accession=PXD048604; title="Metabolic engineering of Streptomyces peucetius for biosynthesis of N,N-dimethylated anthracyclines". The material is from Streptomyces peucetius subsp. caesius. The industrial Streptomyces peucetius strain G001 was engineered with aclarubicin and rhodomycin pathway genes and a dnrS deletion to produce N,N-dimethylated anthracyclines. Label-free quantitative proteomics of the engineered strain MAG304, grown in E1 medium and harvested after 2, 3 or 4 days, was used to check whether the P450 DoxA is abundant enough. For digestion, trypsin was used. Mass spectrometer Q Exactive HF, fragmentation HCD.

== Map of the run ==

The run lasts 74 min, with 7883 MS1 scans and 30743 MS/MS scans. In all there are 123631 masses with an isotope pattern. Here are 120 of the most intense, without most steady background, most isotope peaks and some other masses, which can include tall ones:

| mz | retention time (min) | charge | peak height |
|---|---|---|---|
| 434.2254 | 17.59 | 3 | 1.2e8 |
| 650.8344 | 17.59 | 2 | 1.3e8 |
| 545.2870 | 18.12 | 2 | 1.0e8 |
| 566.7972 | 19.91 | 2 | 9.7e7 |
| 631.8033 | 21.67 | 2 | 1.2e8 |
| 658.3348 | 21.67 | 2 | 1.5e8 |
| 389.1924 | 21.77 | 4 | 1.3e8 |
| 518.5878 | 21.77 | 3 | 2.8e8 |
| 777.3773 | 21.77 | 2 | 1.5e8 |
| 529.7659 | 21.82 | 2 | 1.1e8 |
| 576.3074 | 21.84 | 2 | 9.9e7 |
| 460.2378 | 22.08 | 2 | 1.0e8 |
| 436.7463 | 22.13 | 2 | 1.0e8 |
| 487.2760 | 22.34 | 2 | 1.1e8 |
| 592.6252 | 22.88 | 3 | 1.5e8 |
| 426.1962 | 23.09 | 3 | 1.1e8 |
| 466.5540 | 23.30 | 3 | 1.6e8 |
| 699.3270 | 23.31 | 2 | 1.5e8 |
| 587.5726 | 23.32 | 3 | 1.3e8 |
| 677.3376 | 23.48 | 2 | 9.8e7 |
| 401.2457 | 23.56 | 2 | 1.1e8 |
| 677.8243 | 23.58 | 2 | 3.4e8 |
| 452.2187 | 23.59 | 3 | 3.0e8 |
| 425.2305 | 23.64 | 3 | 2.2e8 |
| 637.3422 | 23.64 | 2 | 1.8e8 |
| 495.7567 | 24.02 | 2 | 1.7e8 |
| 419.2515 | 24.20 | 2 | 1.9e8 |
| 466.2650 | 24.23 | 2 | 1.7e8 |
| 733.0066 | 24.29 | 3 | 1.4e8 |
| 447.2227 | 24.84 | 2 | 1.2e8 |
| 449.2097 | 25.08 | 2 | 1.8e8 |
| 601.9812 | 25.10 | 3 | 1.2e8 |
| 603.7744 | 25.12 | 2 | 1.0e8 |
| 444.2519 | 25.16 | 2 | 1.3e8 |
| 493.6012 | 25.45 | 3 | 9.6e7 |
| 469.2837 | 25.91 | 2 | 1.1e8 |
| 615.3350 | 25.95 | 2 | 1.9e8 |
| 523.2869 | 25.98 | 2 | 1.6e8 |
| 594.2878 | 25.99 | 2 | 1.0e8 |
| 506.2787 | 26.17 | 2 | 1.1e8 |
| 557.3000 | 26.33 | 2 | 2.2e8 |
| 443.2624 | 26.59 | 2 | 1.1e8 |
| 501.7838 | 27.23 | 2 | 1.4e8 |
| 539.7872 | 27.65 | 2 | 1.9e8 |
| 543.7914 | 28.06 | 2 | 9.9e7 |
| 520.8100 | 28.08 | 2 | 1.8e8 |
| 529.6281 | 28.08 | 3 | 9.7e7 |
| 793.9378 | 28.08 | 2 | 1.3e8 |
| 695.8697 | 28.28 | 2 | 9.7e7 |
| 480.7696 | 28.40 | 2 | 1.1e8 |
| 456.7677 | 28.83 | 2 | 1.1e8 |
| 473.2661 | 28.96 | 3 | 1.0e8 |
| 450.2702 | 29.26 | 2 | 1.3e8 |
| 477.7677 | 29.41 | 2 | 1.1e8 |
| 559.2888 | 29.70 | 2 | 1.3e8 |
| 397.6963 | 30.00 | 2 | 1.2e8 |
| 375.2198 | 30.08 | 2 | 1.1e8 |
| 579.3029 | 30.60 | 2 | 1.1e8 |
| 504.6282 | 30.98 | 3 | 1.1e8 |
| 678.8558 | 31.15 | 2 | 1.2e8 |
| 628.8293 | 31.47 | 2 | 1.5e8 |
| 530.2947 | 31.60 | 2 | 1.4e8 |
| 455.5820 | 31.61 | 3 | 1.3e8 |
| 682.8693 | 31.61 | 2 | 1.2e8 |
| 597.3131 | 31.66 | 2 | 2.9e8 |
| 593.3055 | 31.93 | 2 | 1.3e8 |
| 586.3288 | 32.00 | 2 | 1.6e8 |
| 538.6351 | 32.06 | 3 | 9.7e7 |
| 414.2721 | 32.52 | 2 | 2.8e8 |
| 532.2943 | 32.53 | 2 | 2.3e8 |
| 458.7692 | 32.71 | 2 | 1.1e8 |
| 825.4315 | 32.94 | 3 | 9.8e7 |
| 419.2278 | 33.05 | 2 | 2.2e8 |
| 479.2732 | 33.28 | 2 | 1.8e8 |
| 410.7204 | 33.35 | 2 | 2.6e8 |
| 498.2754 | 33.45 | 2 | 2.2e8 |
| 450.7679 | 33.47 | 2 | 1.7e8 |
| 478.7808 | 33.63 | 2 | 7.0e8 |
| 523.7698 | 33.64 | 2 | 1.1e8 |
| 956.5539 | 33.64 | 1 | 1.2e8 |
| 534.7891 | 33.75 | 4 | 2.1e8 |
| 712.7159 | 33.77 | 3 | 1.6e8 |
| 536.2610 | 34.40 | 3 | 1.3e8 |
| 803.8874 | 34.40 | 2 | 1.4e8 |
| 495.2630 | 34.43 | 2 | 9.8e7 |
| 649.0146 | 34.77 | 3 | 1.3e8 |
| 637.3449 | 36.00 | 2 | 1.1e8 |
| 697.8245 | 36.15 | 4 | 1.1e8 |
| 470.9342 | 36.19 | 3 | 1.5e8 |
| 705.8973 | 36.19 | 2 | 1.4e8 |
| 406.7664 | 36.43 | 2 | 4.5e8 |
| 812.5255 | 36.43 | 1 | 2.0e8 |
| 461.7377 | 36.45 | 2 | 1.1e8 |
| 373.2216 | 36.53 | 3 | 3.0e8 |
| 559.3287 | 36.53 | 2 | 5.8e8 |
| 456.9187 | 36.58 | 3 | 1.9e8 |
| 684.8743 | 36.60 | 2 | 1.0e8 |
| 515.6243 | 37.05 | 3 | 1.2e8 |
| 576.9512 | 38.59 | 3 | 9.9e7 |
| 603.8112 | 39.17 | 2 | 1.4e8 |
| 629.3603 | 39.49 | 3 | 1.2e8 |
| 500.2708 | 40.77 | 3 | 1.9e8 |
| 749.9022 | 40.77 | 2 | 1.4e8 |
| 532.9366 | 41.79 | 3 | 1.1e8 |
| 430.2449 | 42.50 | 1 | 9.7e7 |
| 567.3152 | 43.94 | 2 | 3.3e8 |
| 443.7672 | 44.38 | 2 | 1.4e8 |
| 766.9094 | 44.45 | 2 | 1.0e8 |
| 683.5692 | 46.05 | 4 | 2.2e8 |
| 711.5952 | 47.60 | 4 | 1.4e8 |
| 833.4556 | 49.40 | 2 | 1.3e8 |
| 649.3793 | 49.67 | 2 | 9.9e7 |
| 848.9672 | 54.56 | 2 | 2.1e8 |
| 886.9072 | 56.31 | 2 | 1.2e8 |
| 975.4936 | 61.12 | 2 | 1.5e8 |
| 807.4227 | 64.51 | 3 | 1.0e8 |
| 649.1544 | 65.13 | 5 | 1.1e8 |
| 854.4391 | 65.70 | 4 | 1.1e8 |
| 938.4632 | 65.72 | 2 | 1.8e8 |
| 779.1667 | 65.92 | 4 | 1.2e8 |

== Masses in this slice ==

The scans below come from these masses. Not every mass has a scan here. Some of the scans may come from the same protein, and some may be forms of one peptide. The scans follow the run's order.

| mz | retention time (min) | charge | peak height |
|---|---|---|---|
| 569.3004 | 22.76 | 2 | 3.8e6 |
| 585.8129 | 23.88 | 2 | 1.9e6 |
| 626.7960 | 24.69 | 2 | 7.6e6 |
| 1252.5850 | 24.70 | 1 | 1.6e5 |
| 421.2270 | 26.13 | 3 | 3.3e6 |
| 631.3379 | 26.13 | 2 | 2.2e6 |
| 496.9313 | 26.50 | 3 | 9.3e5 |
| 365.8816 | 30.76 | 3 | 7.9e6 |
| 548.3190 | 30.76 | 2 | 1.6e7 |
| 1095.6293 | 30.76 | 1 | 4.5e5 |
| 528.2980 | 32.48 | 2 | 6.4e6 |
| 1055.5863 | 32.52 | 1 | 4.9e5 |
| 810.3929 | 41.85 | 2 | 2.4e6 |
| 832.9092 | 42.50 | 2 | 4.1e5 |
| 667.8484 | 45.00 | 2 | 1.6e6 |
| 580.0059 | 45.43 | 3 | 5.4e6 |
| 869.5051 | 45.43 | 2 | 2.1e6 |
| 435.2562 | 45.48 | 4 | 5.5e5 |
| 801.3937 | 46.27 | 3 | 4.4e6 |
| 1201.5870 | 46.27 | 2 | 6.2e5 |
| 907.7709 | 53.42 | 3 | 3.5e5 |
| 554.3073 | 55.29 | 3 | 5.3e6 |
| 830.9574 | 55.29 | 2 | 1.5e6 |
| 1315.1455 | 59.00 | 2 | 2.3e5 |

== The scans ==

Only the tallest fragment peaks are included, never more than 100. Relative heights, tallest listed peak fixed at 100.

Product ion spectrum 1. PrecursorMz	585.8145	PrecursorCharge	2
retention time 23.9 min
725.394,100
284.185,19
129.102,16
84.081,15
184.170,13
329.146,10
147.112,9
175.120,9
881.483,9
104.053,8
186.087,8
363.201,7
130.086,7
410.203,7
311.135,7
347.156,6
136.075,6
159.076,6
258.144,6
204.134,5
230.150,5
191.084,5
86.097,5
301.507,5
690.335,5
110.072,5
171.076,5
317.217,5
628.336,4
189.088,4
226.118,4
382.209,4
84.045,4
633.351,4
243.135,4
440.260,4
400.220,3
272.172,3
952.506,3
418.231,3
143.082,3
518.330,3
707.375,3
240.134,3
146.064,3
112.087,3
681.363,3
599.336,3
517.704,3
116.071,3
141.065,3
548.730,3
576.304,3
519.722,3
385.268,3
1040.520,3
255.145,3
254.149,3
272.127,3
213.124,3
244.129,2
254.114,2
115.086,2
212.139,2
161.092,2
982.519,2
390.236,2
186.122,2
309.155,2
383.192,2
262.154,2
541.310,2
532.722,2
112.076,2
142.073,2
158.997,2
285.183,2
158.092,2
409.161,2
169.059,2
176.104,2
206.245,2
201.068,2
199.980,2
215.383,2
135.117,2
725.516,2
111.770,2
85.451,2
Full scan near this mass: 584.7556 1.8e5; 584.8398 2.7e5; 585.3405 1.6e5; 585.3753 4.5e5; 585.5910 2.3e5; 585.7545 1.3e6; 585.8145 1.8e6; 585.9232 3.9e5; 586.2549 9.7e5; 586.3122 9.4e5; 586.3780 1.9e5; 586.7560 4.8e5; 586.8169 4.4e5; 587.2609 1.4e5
Marked peaks: 175.120 (y1); 272.172 (y2); 440.260 (y4); 541.310 (y5); 628.336 (y6); 725.394 (y7); 363.201 (y7^2+); 881.483 (y9); 189.088 (b2); 347.156 (b4); 158.092 (y1-NH3); 255.145 (y2-NH3); 707.375 (y7-H2O); 171.076 (b2-H2O); 272.127 (b3-H2O); 329.146 (b4-H2O); 161.092 (a2); 240.134 (internal-TGV-H2O); 254.149 (internal-GVP); 258.144 (internal-TGV); 383.192 (internal-PSTP); 112.087 (Imm-R-NH3)
Matches:
1. STTGVPSTPAPR, probable, 90%

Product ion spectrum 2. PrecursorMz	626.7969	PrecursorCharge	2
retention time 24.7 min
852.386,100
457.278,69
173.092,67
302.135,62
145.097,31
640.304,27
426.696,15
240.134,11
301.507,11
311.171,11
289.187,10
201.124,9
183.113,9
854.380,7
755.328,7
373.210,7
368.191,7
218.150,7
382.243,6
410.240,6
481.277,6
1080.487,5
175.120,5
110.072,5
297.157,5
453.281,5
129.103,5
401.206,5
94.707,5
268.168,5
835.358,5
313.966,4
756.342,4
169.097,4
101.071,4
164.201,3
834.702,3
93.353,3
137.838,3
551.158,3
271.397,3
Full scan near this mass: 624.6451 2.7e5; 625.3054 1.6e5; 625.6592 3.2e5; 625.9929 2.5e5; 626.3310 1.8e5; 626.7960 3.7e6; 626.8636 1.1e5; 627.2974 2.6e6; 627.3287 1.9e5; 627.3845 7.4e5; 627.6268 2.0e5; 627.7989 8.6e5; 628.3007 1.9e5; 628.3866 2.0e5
Marked peaks: 175.120 (y1); 640.304 (y6); 755.328 (y7); 852.386 (y8); 426.696 (y8^2+); 1080.487 (y10); 173.092 (b2); 302.135 (b3); 401.206 (b4); 835.358 (y8-NH3); 145.097 (a2); 373.210 (a4)
Matches:
1. TAEVPDSTGYGR, secure, 99%
Protein: Bifunctional protein GlmU (glmU, A0ABY6I6D9)

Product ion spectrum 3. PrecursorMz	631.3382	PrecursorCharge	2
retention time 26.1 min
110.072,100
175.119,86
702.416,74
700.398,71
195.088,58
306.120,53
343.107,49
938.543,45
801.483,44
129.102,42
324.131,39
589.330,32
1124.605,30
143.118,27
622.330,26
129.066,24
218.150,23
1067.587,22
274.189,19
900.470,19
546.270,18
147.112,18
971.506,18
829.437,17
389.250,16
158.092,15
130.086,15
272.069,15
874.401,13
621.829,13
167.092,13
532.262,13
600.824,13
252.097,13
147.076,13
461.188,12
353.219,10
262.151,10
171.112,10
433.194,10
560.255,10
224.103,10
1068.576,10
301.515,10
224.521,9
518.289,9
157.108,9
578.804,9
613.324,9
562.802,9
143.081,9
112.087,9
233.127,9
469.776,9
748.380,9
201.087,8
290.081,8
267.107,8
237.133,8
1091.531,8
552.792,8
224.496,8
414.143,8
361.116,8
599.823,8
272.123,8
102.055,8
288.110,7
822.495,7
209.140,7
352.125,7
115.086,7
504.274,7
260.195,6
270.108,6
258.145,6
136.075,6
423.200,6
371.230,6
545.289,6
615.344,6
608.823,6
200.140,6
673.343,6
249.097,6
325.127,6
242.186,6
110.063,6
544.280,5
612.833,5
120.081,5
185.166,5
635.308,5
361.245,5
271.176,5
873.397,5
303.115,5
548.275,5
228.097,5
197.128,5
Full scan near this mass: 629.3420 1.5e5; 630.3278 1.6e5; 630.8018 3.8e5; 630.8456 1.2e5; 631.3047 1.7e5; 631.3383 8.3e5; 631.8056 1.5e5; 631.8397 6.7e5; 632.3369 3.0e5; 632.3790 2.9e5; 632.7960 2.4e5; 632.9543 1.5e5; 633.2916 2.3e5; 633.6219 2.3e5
Marked peaks: 175.119 (y1); 389.250 (y3); 518.289 (y4); 589.330 (y5); 702.416 (y6); 801.483 (y7); 938.543 (y8); 469.776 (y8^2+); 1067.587 (y9); 1124.605 (y10); 562.802 (y10^2+); 195.088 (b2); 324.131 (b3); 461.188 (b4); 560.255 (b5); 673.343 (b6); 544.280 (b10^2+); 157.108 (y1-H2O); 158.092 (y1-NH3); 271.176 (y2-NH3); 306.120 (b3-H2O); 167.092 (a2); 433.194 (a4); 532.262 (a5); 622.330 (prec-H2O^2+); 201.087 (internal-AE); 209.140 (internal-HV-CO); 237.133 (internal-HV); 249.097 (internal-EH-H2O); 267.107 (internal-EH); 423.200 (internal-GEHV); 102.055 (Imm-E); 110.072 (Imm-H); 112.087 (Imm-R-NH3)
Matches:
1. HGEHVLAETLR, secure, 99%
Protein: SDR family oxidoreductase (OGH68_20920, A0ABY6ICU7)

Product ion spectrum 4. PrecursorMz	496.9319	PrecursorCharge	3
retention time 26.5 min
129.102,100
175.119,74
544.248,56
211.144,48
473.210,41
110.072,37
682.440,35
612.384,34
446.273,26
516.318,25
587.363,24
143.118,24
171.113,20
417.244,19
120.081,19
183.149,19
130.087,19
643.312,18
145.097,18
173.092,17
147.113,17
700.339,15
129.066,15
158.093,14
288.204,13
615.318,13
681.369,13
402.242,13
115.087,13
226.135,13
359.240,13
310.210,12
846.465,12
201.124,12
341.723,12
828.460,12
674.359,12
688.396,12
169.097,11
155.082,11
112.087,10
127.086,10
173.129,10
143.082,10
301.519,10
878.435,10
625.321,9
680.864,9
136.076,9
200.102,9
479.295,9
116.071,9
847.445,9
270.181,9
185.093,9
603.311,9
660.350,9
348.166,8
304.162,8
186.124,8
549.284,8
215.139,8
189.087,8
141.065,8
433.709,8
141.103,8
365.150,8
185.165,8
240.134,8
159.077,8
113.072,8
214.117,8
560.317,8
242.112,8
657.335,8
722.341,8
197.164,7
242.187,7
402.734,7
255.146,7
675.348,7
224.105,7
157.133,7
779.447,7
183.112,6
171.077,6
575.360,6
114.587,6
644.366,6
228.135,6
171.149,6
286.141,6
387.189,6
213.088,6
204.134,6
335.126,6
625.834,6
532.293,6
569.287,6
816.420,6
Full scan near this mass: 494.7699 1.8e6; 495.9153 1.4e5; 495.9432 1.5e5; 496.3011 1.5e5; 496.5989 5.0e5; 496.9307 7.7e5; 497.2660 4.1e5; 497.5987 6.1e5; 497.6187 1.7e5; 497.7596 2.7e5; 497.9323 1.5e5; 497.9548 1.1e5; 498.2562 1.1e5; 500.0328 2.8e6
Marked peaks: -
Matches: unidentified

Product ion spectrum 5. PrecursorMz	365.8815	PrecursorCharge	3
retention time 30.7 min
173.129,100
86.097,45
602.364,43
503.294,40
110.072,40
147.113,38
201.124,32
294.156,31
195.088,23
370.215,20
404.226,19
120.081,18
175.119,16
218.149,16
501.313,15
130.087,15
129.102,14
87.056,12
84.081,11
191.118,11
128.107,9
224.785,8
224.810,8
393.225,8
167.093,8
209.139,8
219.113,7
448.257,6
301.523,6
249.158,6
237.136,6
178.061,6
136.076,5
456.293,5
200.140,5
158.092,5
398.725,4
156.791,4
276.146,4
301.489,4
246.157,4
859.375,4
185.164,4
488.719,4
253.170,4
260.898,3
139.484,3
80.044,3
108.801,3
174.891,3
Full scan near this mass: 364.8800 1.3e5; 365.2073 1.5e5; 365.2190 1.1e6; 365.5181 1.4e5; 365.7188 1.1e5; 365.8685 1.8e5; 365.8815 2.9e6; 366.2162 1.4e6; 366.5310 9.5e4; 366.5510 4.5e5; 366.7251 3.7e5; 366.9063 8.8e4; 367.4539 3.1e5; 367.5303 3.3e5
Marked peaks: 175.119 (y1); 246.157 (y2); 404.226 (y4); 503.294 (y5); 602.364 (y6); 370.215 (y7^2+); 398.725 (y8^2+); 448.257 (y9^2+); 201.124 (b2); 158.092 (y1-NH3); 173.129 (a2); 167.093 (internal-GH-CO); 195.088 (internal-GH); 209.139 (internal-HV-CO); 237.136 (internal-HV); 294.156 (internal-VGH); 393.225 (internal-VGHV); 86.097 (Imm-L/I); 110.072 (Imm-H)
Matches:
1. SLVGHVVSAAR, secure, 99%
Protein: Bifunctional protein GlmU (glmU, A0ABY6I6D9)

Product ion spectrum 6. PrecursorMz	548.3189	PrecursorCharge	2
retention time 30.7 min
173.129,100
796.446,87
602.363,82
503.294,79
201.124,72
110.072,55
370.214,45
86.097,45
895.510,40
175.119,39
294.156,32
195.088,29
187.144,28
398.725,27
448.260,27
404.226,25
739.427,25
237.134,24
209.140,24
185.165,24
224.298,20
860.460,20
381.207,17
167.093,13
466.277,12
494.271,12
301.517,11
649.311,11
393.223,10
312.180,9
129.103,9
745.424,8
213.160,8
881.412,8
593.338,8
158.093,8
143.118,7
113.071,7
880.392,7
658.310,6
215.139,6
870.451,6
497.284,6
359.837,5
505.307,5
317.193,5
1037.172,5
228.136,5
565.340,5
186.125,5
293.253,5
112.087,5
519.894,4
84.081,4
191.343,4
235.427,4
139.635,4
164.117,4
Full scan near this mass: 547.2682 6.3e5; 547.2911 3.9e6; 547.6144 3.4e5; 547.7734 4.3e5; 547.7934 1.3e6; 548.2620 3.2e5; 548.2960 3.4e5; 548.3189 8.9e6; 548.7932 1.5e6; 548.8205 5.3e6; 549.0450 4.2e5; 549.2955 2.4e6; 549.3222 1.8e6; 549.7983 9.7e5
Same neutral mass as scan 5, in a different charge state and at about the same time. Shared peaks include scan 5's b2, y1, y4, y5, y6, y7^2+, y8^2+ and y9^2+.
Marked peaks: 175.119 (y1); 317.193 (y3); 404.226 (y4); 503.294 (y5); 602.363 (y6); 739.427 (y7); 370.214 (y7^2+); 796.446 (y8); 398.725 (y8^2+); 895.510 (y9); 448.260 (y9^2+); 201.124 (b2); 494.271 (b5); 593.338 (b6); 158.093 (y1-NH3); 173.129 (a2); 466.277 (a5); 167.093 (internal-GH-CO); 185.165 (internal-LV-CO); 195.088 (internal-GH); 209.140 (internal-HV-CO); 213.160 (internal-LV); 237.134 (internal-HV); 294.156 (internal-VGH); 393.223 (internal-VGHV); 86.097 (Imm-L/I); 110.072 (Imm-H); 112.087 (Imm-R-NH3)
Matches:
1. SLVGHVVSAAR, secure, 99%
Protein: Bifunctional protein GlmU (glmU, A0ABY6I6D9)

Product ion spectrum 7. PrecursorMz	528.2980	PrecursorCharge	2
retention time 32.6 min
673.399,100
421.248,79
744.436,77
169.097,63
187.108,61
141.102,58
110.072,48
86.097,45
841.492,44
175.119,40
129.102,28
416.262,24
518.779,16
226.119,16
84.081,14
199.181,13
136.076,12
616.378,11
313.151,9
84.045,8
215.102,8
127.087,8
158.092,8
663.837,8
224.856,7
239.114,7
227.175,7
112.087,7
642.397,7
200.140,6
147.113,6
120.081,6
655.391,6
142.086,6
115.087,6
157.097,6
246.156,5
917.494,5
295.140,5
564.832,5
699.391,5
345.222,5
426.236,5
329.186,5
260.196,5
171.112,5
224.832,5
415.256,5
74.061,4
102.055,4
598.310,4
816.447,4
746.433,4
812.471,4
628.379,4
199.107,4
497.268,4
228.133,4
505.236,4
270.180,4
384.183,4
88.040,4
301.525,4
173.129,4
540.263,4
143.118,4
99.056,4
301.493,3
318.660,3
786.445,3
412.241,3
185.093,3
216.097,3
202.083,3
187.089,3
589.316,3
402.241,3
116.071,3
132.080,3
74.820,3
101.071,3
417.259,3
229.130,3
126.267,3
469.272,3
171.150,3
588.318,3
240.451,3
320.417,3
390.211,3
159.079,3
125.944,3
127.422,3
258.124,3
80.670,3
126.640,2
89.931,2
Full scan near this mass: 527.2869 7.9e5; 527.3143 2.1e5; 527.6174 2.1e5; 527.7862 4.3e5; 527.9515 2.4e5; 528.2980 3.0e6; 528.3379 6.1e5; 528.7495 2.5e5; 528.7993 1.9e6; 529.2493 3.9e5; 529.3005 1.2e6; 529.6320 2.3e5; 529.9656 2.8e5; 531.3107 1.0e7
Marked peaks: 175.119 (y1); 246.156 (y2); 345.222 (y3); 416.262 (y4); 616.378 (y6); 673.399 (y7); 744.436 (y8); 841.492 (y9); 421.248 (y9^2+); 215.102 (b2); 158.092 (y1-NH3); 229.130 (y2-NH3); 655.391 (y7-H2O); 412.241 (y9-H2O^2+); 88.040 (a1); 187.108 (a2); 141.102 (internal-PA-CO); 143.118 (internal-AV-CO); 169.097 (internal-PA); 171.112 (internal-AV); 216.097 (internal-AGS); 226.119 (internal-PAG); 313.151 (internal-PAGS); 426.236 (internal-PAGSL); 86.097 (Imm-L/I); 112.087 (Imm-R-NH3)
Matches:
1. DVPAGSLAVAR, secure, 99%
Protein: Bifunctional protein GlmU (glmU, A0ABY6I6D9)

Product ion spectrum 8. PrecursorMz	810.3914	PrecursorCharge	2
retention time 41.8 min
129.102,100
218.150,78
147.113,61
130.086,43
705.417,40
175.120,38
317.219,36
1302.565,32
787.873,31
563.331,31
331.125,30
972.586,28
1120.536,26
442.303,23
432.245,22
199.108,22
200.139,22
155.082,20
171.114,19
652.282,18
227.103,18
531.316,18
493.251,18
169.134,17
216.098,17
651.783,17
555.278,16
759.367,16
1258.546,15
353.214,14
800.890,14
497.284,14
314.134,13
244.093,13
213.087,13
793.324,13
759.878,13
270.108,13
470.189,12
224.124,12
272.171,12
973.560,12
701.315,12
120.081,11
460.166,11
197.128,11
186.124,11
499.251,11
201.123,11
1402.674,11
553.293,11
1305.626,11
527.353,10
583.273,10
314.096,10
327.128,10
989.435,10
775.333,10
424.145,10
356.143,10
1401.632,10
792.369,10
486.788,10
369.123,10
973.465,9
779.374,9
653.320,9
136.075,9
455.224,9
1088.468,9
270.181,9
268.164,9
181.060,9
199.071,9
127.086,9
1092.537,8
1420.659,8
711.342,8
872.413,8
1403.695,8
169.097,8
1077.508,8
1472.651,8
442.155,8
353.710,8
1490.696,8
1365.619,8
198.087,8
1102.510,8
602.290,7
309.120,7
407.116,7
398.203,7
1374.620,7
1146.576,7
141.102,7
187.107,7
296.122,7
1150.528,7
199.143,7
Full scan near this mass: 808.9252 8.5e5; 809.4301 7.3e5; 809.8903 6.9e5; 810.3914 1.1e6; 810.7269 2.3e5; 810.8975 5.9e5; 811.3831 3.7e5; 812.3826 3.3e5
Marked peaks: -
Matches: not identified

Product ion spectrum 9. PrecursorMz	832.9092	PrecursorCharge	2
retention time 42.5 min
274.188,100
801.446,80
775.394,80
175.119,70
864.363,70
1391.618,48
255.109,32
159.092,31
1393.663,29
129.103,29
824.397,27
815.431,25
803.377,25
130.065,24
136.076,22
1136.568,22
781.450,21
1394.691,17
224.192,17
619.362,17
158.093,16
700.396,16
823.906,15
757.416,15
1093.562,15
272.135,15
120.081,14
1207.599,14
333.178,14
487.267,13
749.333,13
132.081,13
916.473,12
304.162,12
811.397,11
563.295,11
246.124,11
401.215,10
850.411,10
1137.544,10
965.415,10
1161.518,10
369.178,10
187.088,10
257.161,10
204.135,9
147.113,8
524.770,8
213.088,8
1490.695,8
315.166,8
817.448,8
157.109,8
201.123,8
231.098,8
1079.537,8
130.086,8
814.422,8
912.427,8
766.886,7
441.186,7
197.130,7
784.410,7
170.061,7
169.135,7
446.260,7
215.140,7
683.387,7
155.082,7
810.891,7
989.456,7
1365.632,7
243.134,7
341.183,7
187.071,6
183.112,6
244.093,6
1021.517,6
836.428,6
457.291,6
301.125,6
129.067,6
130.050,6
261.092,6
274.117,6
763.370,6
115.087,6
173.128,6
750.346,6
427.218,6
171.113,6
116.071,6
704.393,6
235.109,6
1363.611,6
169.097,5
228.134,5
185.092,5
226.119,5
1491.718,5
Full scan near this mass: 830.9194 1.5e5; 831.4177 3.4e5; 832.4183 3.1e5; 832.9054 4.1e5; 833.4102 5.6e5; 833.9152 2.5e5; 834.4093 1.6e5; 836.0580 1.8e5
Marked peaks: 175.119 (y1); 274.188 (y2); 700.396 (y6); 801.446 (y7); 916.473 (y8); 1079.537 (y9); 1136.568 (y10); 1207.599 (y11); 1393.663 (y12); 775.394 (y13^2+); 272.135 (b2); 749.333 (b6); 864.363 (b7); 965.415 (b8); 1391.618 (b12); 1490.695 (b13); 157.109 (y1-H2O); 158.093 (y1-NH3); 257.161 (y2-NH3); 784.410 (y7-NH3); 766.886 (y13-NH3^2+); 255.109 (b2-NH3); 441.186 (b3-NH3); 823.906 (prec-H2O^2+); 824.397 (prec-NH3^2+); 129.067 (internal-AG); 173.128 (internal-SL-CO); 183.112 (internal-SL-H2O); 185.092 (internal-PS); 201.123 (internal-SL); 215.140 (internal-LE-CO); 243.134 (internal-LE); 427.218 (internal-PSLE); 136.076 (Imm-Y); 159.092 (Imm-W)
Matches:
1. DRWAGYDTPSLEVR, secure, 99%
Protein: PAC2 family protein (OGH68_08600, A0ABY6I5M4)

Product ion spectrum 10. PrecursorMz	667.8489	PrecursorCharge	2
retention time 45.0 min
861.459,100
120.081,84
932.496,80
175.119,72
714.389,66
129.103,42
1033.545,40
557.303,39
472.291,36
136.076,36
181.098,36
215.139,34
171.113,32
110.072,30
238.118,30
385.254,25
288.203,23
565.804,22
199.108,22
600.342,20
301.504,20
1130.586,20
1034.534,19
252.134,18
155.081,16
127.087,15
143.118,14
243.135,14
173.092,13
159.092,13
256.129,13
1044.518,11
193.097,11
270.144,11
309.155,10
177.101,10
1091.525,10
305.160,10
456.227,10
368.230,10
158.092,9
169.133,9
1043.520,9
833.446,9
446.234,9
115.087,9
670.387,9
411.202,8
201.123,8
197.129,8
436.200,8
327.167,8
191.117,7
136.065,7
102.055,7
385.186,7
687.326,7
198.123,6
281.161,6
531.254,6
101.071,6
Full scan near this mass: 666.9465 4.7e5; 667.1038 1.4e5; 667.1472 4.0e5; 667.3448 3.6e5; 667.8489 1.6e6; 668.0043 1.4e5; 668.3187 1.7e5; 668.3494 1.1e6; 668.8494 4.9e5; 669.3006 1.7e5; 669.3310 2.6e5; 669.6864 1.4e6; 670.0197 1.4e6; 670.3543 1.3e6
Marked peaks: 175.119 (y1); 288.203 (y2); 385.254 (y3); 472.291 (y4); 600.342 (y5); 714.389 (y6); 861.459 (y7); 932.496 (y8); 1033.545 (y9); 1130.586 (y10); 565.804 (y10^2+); 158.092 (y1-NH3); 368.230 (y3-NH3); 385.186 (b4-H2O); 456.227 (b5-H2O); 177.101 (a2); 127.087 (internal-GP-CO); 155.081 (internal-GP); 171.113 (internal-PT-CO); 173.092 (internal-TA); 181.098 (internal-PT-H2O); 199.108 (internal-PT); 238.118 (internal-GPT-H2O); 252.134 (internal-PTA-H2O); 256.129 (internal-GPT); 270.144 (internal-PTA); 327.167 (internal-GPTA); 531.254 (internal-PTAFN); 101.071 (Imm-Q); 120.081 (Imm-F)
Matches:
1. FGPTAFNQSPLR, secure, 99%

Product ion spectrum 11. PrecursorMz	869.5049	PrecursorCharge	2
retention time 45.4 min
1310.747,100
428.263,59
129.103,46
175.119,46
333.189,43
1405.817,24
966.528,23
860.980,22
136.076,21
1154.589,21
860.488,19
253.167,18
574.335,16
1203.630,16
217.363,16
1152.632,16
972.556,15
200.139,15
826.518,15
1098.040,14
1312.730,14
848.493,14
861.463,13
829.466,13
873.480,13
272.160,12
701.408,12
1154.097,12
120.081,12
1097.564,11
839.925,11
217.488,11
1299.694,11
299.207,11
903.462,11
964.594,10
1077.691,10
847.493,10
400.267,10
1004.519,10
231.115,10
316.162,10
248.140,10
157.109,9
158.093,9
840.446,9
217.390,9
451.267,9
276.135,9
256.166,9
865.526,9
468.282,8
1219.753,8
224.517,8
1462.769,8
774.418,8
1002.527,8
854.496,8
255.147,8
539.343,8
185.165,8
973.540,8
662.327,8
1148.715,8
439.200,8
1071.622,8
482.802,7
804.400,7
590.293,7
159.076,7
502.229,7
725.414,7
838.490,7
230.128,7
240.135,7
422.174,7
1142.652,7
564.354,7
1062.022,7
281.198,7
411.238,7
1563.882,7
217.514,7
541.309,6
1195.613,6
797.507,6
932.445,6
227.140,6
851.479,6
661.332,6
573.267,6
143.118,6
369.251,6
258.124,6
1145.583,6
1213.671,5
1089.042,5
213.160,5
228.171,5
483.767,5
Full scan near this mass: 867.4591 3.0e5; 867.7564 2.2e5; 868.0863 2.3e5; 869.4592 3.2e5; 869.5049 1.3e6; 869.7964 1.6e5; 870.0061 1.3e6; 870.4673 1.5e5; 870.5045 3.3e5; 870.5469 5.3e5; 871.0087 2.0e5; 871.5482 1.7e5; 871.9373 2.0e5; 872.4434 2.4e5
Marked peaks: 175.119 (y1); 333.189 (y3); 590.293 (y6); 661.332 (y7); 774.418 (y8); 873.480 (y9); 972.556 (y10); 1071.622 (y11); 1142.652 (y12); 1310.747 (y14); 159.076 (b2); 272.160 (b3); 428.263 (b4); 865.526 (b9); 964.594 (b10); 482.802 (b10^2+); 1077.691 (b11); 539.343 (b11^2+); 1148.715 (b12); 1219.753 (b13); 1405.817 (b15); 1563.882 (b17); 157.109 (y1-H2O); 158.093 (y1-NH3); 316.162 (y3-NH3); 502.229 (y5-NH3); 573.267 (y6-NH3); 725.414 (y15-NH3^2+); 411.238 (b4-NH3); 848.493 (b9-NH3); 400.267 (a4); 185.165 (internal-VL-CO); 213.160 (internal-VL); 240.135 (internal-PAA); 256.166 (internal-LAA); 369.251 (internal-AVVV)
Matches:
1. SAIRPAAVVVLAAGEGTR, secure, 99%
Protein: Bifunctional protein GlmU (glmU, A0ABY6I6D9)

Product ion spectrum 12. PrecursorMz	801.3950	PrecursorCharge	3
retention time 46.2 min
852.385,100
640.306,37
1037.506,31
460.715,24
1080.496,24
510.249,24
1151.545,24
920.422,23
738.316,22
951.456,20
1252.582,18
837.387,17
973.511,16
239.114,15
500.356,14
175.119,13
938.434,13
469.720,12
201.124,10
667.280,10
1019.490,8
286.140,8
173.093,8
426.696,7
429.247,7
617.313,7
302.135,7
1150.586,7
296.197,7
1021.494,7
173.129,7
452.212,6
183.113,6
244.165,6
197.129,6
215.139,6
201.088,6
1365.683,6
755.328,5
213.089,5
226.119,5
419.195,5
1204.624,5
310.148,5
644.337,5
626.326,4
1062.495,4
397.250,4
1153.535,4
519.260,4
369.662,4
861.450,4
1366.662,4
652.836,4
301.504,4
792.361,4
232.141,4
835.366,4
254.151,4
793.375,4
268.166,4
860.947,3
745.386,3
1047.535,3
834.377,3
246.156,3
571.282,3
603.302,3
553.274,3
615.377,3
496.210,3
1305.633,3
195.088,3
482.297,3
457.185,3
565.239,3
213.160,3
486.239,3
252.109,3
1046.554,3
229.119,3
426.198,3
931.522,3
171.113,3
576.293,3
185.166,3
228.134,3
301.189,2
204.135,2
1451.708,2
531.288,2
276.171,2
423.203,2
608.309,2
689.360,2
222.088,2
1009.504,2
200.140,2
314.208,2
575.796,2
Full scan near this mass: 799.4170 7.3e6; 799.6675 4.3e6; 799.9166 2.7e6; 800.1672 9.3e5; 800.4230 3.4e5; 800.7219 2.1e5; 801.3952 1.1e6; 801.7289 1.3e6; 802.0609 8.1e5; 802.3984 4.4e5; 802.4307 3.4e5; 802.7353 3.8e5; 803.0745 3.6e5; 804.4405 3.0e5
Against scan 2, the neutral mass is about 1149.58 Da heavier. Recurring here: scan 2's y1, y6, y7, y8, y8^2+ and y10. Shifted by that mass: scan 2's b3 to 1451.708 (b15 here).
Marked peaks: 175.119 (y1); 232.141 (y2); 553.274 (y5); 640.306 (y6); 755.328 (y7); 852.385 (y8); 426.696 (y8^2+); 951.456 (y9); 1080.496 (y10); 1252.582 (y12); 239.114 (b2); 310.148 (b3); 496.210 (b5); 667.280 (b7); 738.316 (b8); 369.662 (b8^2+); 837.387 (b9); 419.195 (b9^2+); 938.434 (b10); 469.720 (b10^2+); 1037.506 (b11); 519.260 (b11^2+); 1150.586 (b12); 575.796 (b12^2+); 626.326 (b13^2+); 1451.708 (b15); 834.377 (y8-H2O); 835.366 (y8-NH3); 1062.495 (y10-H2O); 920.422 (b10-H2O); 460.715 (b10-H2O^2+); 1019.490 (b11-H2O); 510.249 (b11-H2O^2+); 617.313 (b13-H2O^2+); 652.836 (b14-H2O^2+); 1009.504 (a11); 171.113 (internal-AV); 173.093 (internal-TA); 173.129 (internal-VT-CO); 183.113 (internal-VT-H2O); 185.166 (internal-VL-CO); 197.129 (internal-VP); 201.088 (internal-AE); 201.124 (internal-VT); 213.089 (internal-PD); 213.160 (internal-VL); 215.139 (internal-LT); 229.119 (internal-EV); 296.197 (internal-TVL-H2O); 302.135 (internal-TAE); 314.208 (internal-TVL); 576.293 (b12^2+ isotope)
Matches:
1. THAADGNAVTVLTAEVPDSTGYGR, secure, 99%
Protein: Bifunctional protein GlmU (glmU, A0ABY6I6D9)

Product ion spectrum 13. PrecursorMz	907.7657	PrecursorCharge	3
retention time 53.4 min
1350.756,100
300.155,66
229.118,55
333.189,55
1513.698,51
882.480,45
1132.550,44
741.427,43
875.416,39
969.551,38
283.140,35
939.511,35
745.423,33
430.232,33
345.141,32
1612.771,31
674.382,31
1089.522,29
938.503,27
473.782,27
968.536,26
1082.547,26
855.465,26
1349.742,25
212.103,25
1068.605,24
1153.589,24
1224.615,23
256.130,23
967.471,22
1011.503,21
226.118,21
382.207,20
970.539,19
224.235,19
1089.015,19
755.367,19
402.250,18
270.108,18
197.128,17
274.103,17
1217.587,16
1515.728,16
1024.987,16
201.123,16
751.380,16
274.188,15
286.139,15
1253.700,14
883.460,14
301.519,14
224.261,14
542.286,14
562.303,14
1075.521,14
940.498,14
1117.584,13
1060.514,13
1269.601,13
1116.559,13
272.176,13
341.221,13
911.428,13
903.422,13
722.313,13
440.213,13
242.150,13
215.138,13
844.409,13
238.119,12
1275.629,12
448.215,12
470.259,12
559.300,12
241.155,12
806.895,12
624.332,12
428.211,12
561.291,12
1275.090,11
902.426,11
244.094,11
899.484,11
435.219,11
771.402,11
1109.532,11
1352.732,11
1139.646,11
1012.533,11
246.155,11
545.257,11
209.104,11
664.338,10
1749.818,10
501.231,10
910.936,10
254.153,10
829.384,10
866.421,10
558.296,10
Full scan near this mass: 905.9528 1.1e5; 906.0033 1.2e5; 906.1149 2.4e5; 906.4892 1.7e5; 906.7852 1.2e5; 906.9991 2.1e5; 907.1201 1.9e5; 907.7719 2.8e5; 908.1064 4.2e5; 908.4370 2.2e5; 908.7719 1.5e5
Marked peaks: -
Matches: no peptide assigned

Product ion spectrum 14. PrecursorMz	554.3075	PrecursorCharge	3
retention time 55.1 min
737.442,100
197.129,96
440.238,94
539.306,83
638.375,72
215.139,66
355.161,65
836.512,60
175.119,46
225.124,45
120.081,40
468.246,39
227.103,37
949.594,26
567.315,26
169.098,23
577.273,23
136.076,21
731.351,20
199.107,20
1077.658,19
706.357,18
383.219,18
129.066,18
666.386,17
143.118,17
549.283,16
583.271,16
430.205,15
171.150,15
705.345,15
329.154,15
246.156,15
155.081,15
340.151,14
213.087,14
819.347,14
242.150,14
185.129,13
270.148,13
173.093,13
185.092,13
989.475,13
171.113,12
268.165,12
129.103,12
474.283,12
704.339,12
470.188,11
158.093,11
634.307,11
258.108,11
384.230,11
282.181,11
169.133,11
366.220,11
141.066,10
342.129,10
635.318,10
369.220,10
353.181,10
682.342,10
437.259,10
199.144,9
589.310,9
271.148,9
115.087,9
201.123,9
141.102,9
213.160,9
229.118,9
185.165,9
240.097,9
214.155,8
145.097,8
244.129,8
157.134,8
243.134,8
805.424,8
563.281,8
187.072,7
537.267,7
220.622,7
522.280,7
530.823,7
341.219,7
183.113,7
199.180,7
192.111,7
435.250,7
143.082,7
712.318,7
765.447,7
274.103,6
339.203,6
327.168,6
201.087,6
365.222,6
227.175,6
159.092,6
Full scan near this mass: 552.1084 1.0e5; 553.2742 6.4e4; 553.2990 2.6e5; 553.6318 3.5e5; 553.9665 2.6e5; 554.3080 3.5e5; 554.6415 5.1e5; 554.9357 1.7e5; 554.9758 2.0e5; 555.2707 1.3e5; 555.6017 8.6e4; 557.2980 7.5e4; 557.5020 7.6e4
Marked peaks: 175.119 (y1); 246.156 (y2); 383.219 (y3); 192.111 (y3^2+); 440.238 (y4); 220.622 (y4^2+); 539.306 (y5); 638.375 (y6); 737.442 (y7); 836.512 (y8); 949.594 (y9); 1077.658 (y10); 243.134 (b2); 712.318 (b6); 158.093 (y1-NH3); 522.280 (y5-NH3); 530.823 (y10-NH3^2+); 225.124 (b2-H2O); 340.151 (b3-H2O); 215.139 (a2); 341.219 (internal-QLV); 342.129 (internal-DPE); 355.161 (internal-PEQ); 468.246 (internal-PEQL); 470.188 (internal-DPEQ); 567.315 (internal-PEQLV); 666.386 (internal-PEQLVV)
Matches:
1. ELDPEQLVVVVGHAR, secure, 98%
Protein: Bifunctional protein GlmU (glmU, A0ABY6I6D9)

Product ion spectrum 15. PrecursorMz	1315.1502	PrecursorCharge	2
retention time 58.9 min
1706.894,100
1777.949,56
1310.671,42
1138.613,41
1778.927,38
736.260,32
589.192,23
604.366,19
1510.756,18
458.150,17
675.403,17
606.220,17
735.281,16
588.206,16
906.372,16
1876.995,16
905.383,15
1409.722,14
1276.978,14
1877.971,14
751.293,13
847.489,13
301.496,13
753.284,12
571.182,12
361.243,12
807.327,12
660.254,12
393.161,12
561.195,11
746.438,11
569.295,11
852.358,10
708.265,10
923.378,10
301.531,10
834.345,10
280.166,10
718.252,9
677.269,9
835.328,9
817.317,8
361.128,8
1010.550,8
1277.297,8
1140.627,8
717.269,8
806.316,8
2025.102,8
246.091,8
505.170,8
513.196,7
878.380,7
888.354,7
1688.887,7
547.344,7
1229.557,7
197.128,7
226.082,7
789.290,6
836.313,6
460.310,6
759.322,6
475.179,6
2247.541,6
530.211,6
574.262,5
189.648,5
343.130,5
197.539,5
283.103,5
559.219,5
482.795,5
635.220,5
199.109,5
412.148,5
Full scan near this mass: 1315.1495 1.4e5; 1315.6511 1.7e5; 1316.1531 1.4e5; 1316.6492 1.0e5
Marked peaks: 361.243 (y3); 460.310 (y4); 547.344 (y5); 604.366 (y6); 675.403 (y7); 746.438 (y8); 847.489 (y9); 1010.550 (y10); 1138.613 (y12); 1310.671 (y14); 1409.722 (y15); 1510.756 (y16); 1706.894 (y18); 1777.949 (y19); 1876.995 (y20); 361.128 (b4); 475.179 (b5); 606.220 (b6); 753.284 (b7); 852.358 (b8); 923.378 (b9); 1688.887 (y18-H2O); 343.130 (b4-H2O); 458.150 (b5-NH3); 588.206 (b6-H2O); 589.192 (b6-NH3); 735.281 (b7-H2O); 736.260 (b7-NH3); 834.345 (b8-H2O); 835.328 (b8-NH3); 905.383 (b9-H2O); 906.372 (b9-NH3); 197.128 (internal-PV); 246.091 (internal-NM); 393.161 (internal-NMF); 569.295 (internal-PVTVGD)
Matches:
1. TGSDNMFVAPVTVGDGAYTAAGSVITK, secure, 99%
Protein: Bifunctional protein GlmU (glmU, A0ABY6I6D9)

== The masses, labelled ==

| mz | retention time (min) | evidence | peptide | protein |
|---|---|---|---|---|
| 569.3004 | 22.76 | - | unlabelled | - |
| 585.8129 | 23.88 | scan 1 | STTGVPSTPAPR | - |
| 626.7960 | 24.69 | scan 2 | TAEVPDSTGYGR | glmU |
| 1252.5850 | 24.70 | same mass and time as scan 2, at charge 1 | TAEVPDSTGYGR | glmU |
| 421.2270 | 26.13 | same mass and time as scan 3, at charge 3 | HGEHVLAETLR | SDR family oxidoreductase (A0ABY6ICU7) |
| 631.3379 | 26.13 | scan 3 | HGEHVLAETLR | SDR family oxidoreductase (A0ABY6ICU7) |
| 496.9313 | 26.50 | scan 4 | unlabelled | - |
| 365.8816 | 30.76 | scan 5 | SLVGHVVSAAR | glmU |
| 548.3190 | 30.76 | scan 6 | SLVGHVVSAAR | glmU |
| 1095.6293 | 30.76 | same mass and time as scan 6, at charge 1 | SLVGHVVSAAR | glmU |
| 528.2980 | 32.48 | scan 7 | DVPAGSLAVAR | glmU |
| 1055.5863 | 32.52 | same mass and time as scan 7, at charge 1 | DVPAGSLAVAR | glmU |
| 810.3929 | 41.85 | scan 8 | unlabelled | - |
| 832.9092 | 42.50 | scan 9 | DRWAGYDTPSLEVR | PAC2 family protein (A0ABY6I5M4) |
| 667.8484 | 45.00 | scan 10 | FGPTAFNQSPLR | - |
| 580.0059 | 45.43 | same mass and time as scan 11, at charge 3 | SAIRPAAVVVLAAGEGTR | glmU |
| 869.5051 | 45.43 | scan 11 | SAIRPAAVVVLAAGEGTR | glmU |
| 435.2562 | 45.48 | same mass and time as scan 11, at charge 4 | SAIRPAAVVVLAAGEGTR | glmU |
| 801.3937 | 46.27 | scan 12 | THAADGNAVTVLTAEVPDSTGYGR | glmU |
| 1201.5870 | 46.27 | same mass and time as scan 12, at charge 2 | THAADGNAVTVLTAEVPDSTGYGR | glmU |
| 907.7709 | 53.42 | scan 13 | unlabelled | - |
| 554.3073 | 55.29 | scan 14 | ELDPEQLVVVVGHAR | glmU |
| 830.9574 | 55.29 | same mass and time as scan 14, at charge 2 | ELDPEQLVVVVGHAR | glmU |
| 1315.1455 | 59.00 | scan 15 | TGSDNMFVAPVTVGDGAYTAAGSVITK | glmU |

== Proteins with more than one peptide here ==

- Scans 2, 5, 6, 7, 11, 12, 14 and 15: 7 peptides of Bifunctional protein GlmU (glmU, A0ABY6I6D9). These scans cover residues 2-19, 35-60, 125-148 and 411-448 of its 482 residues.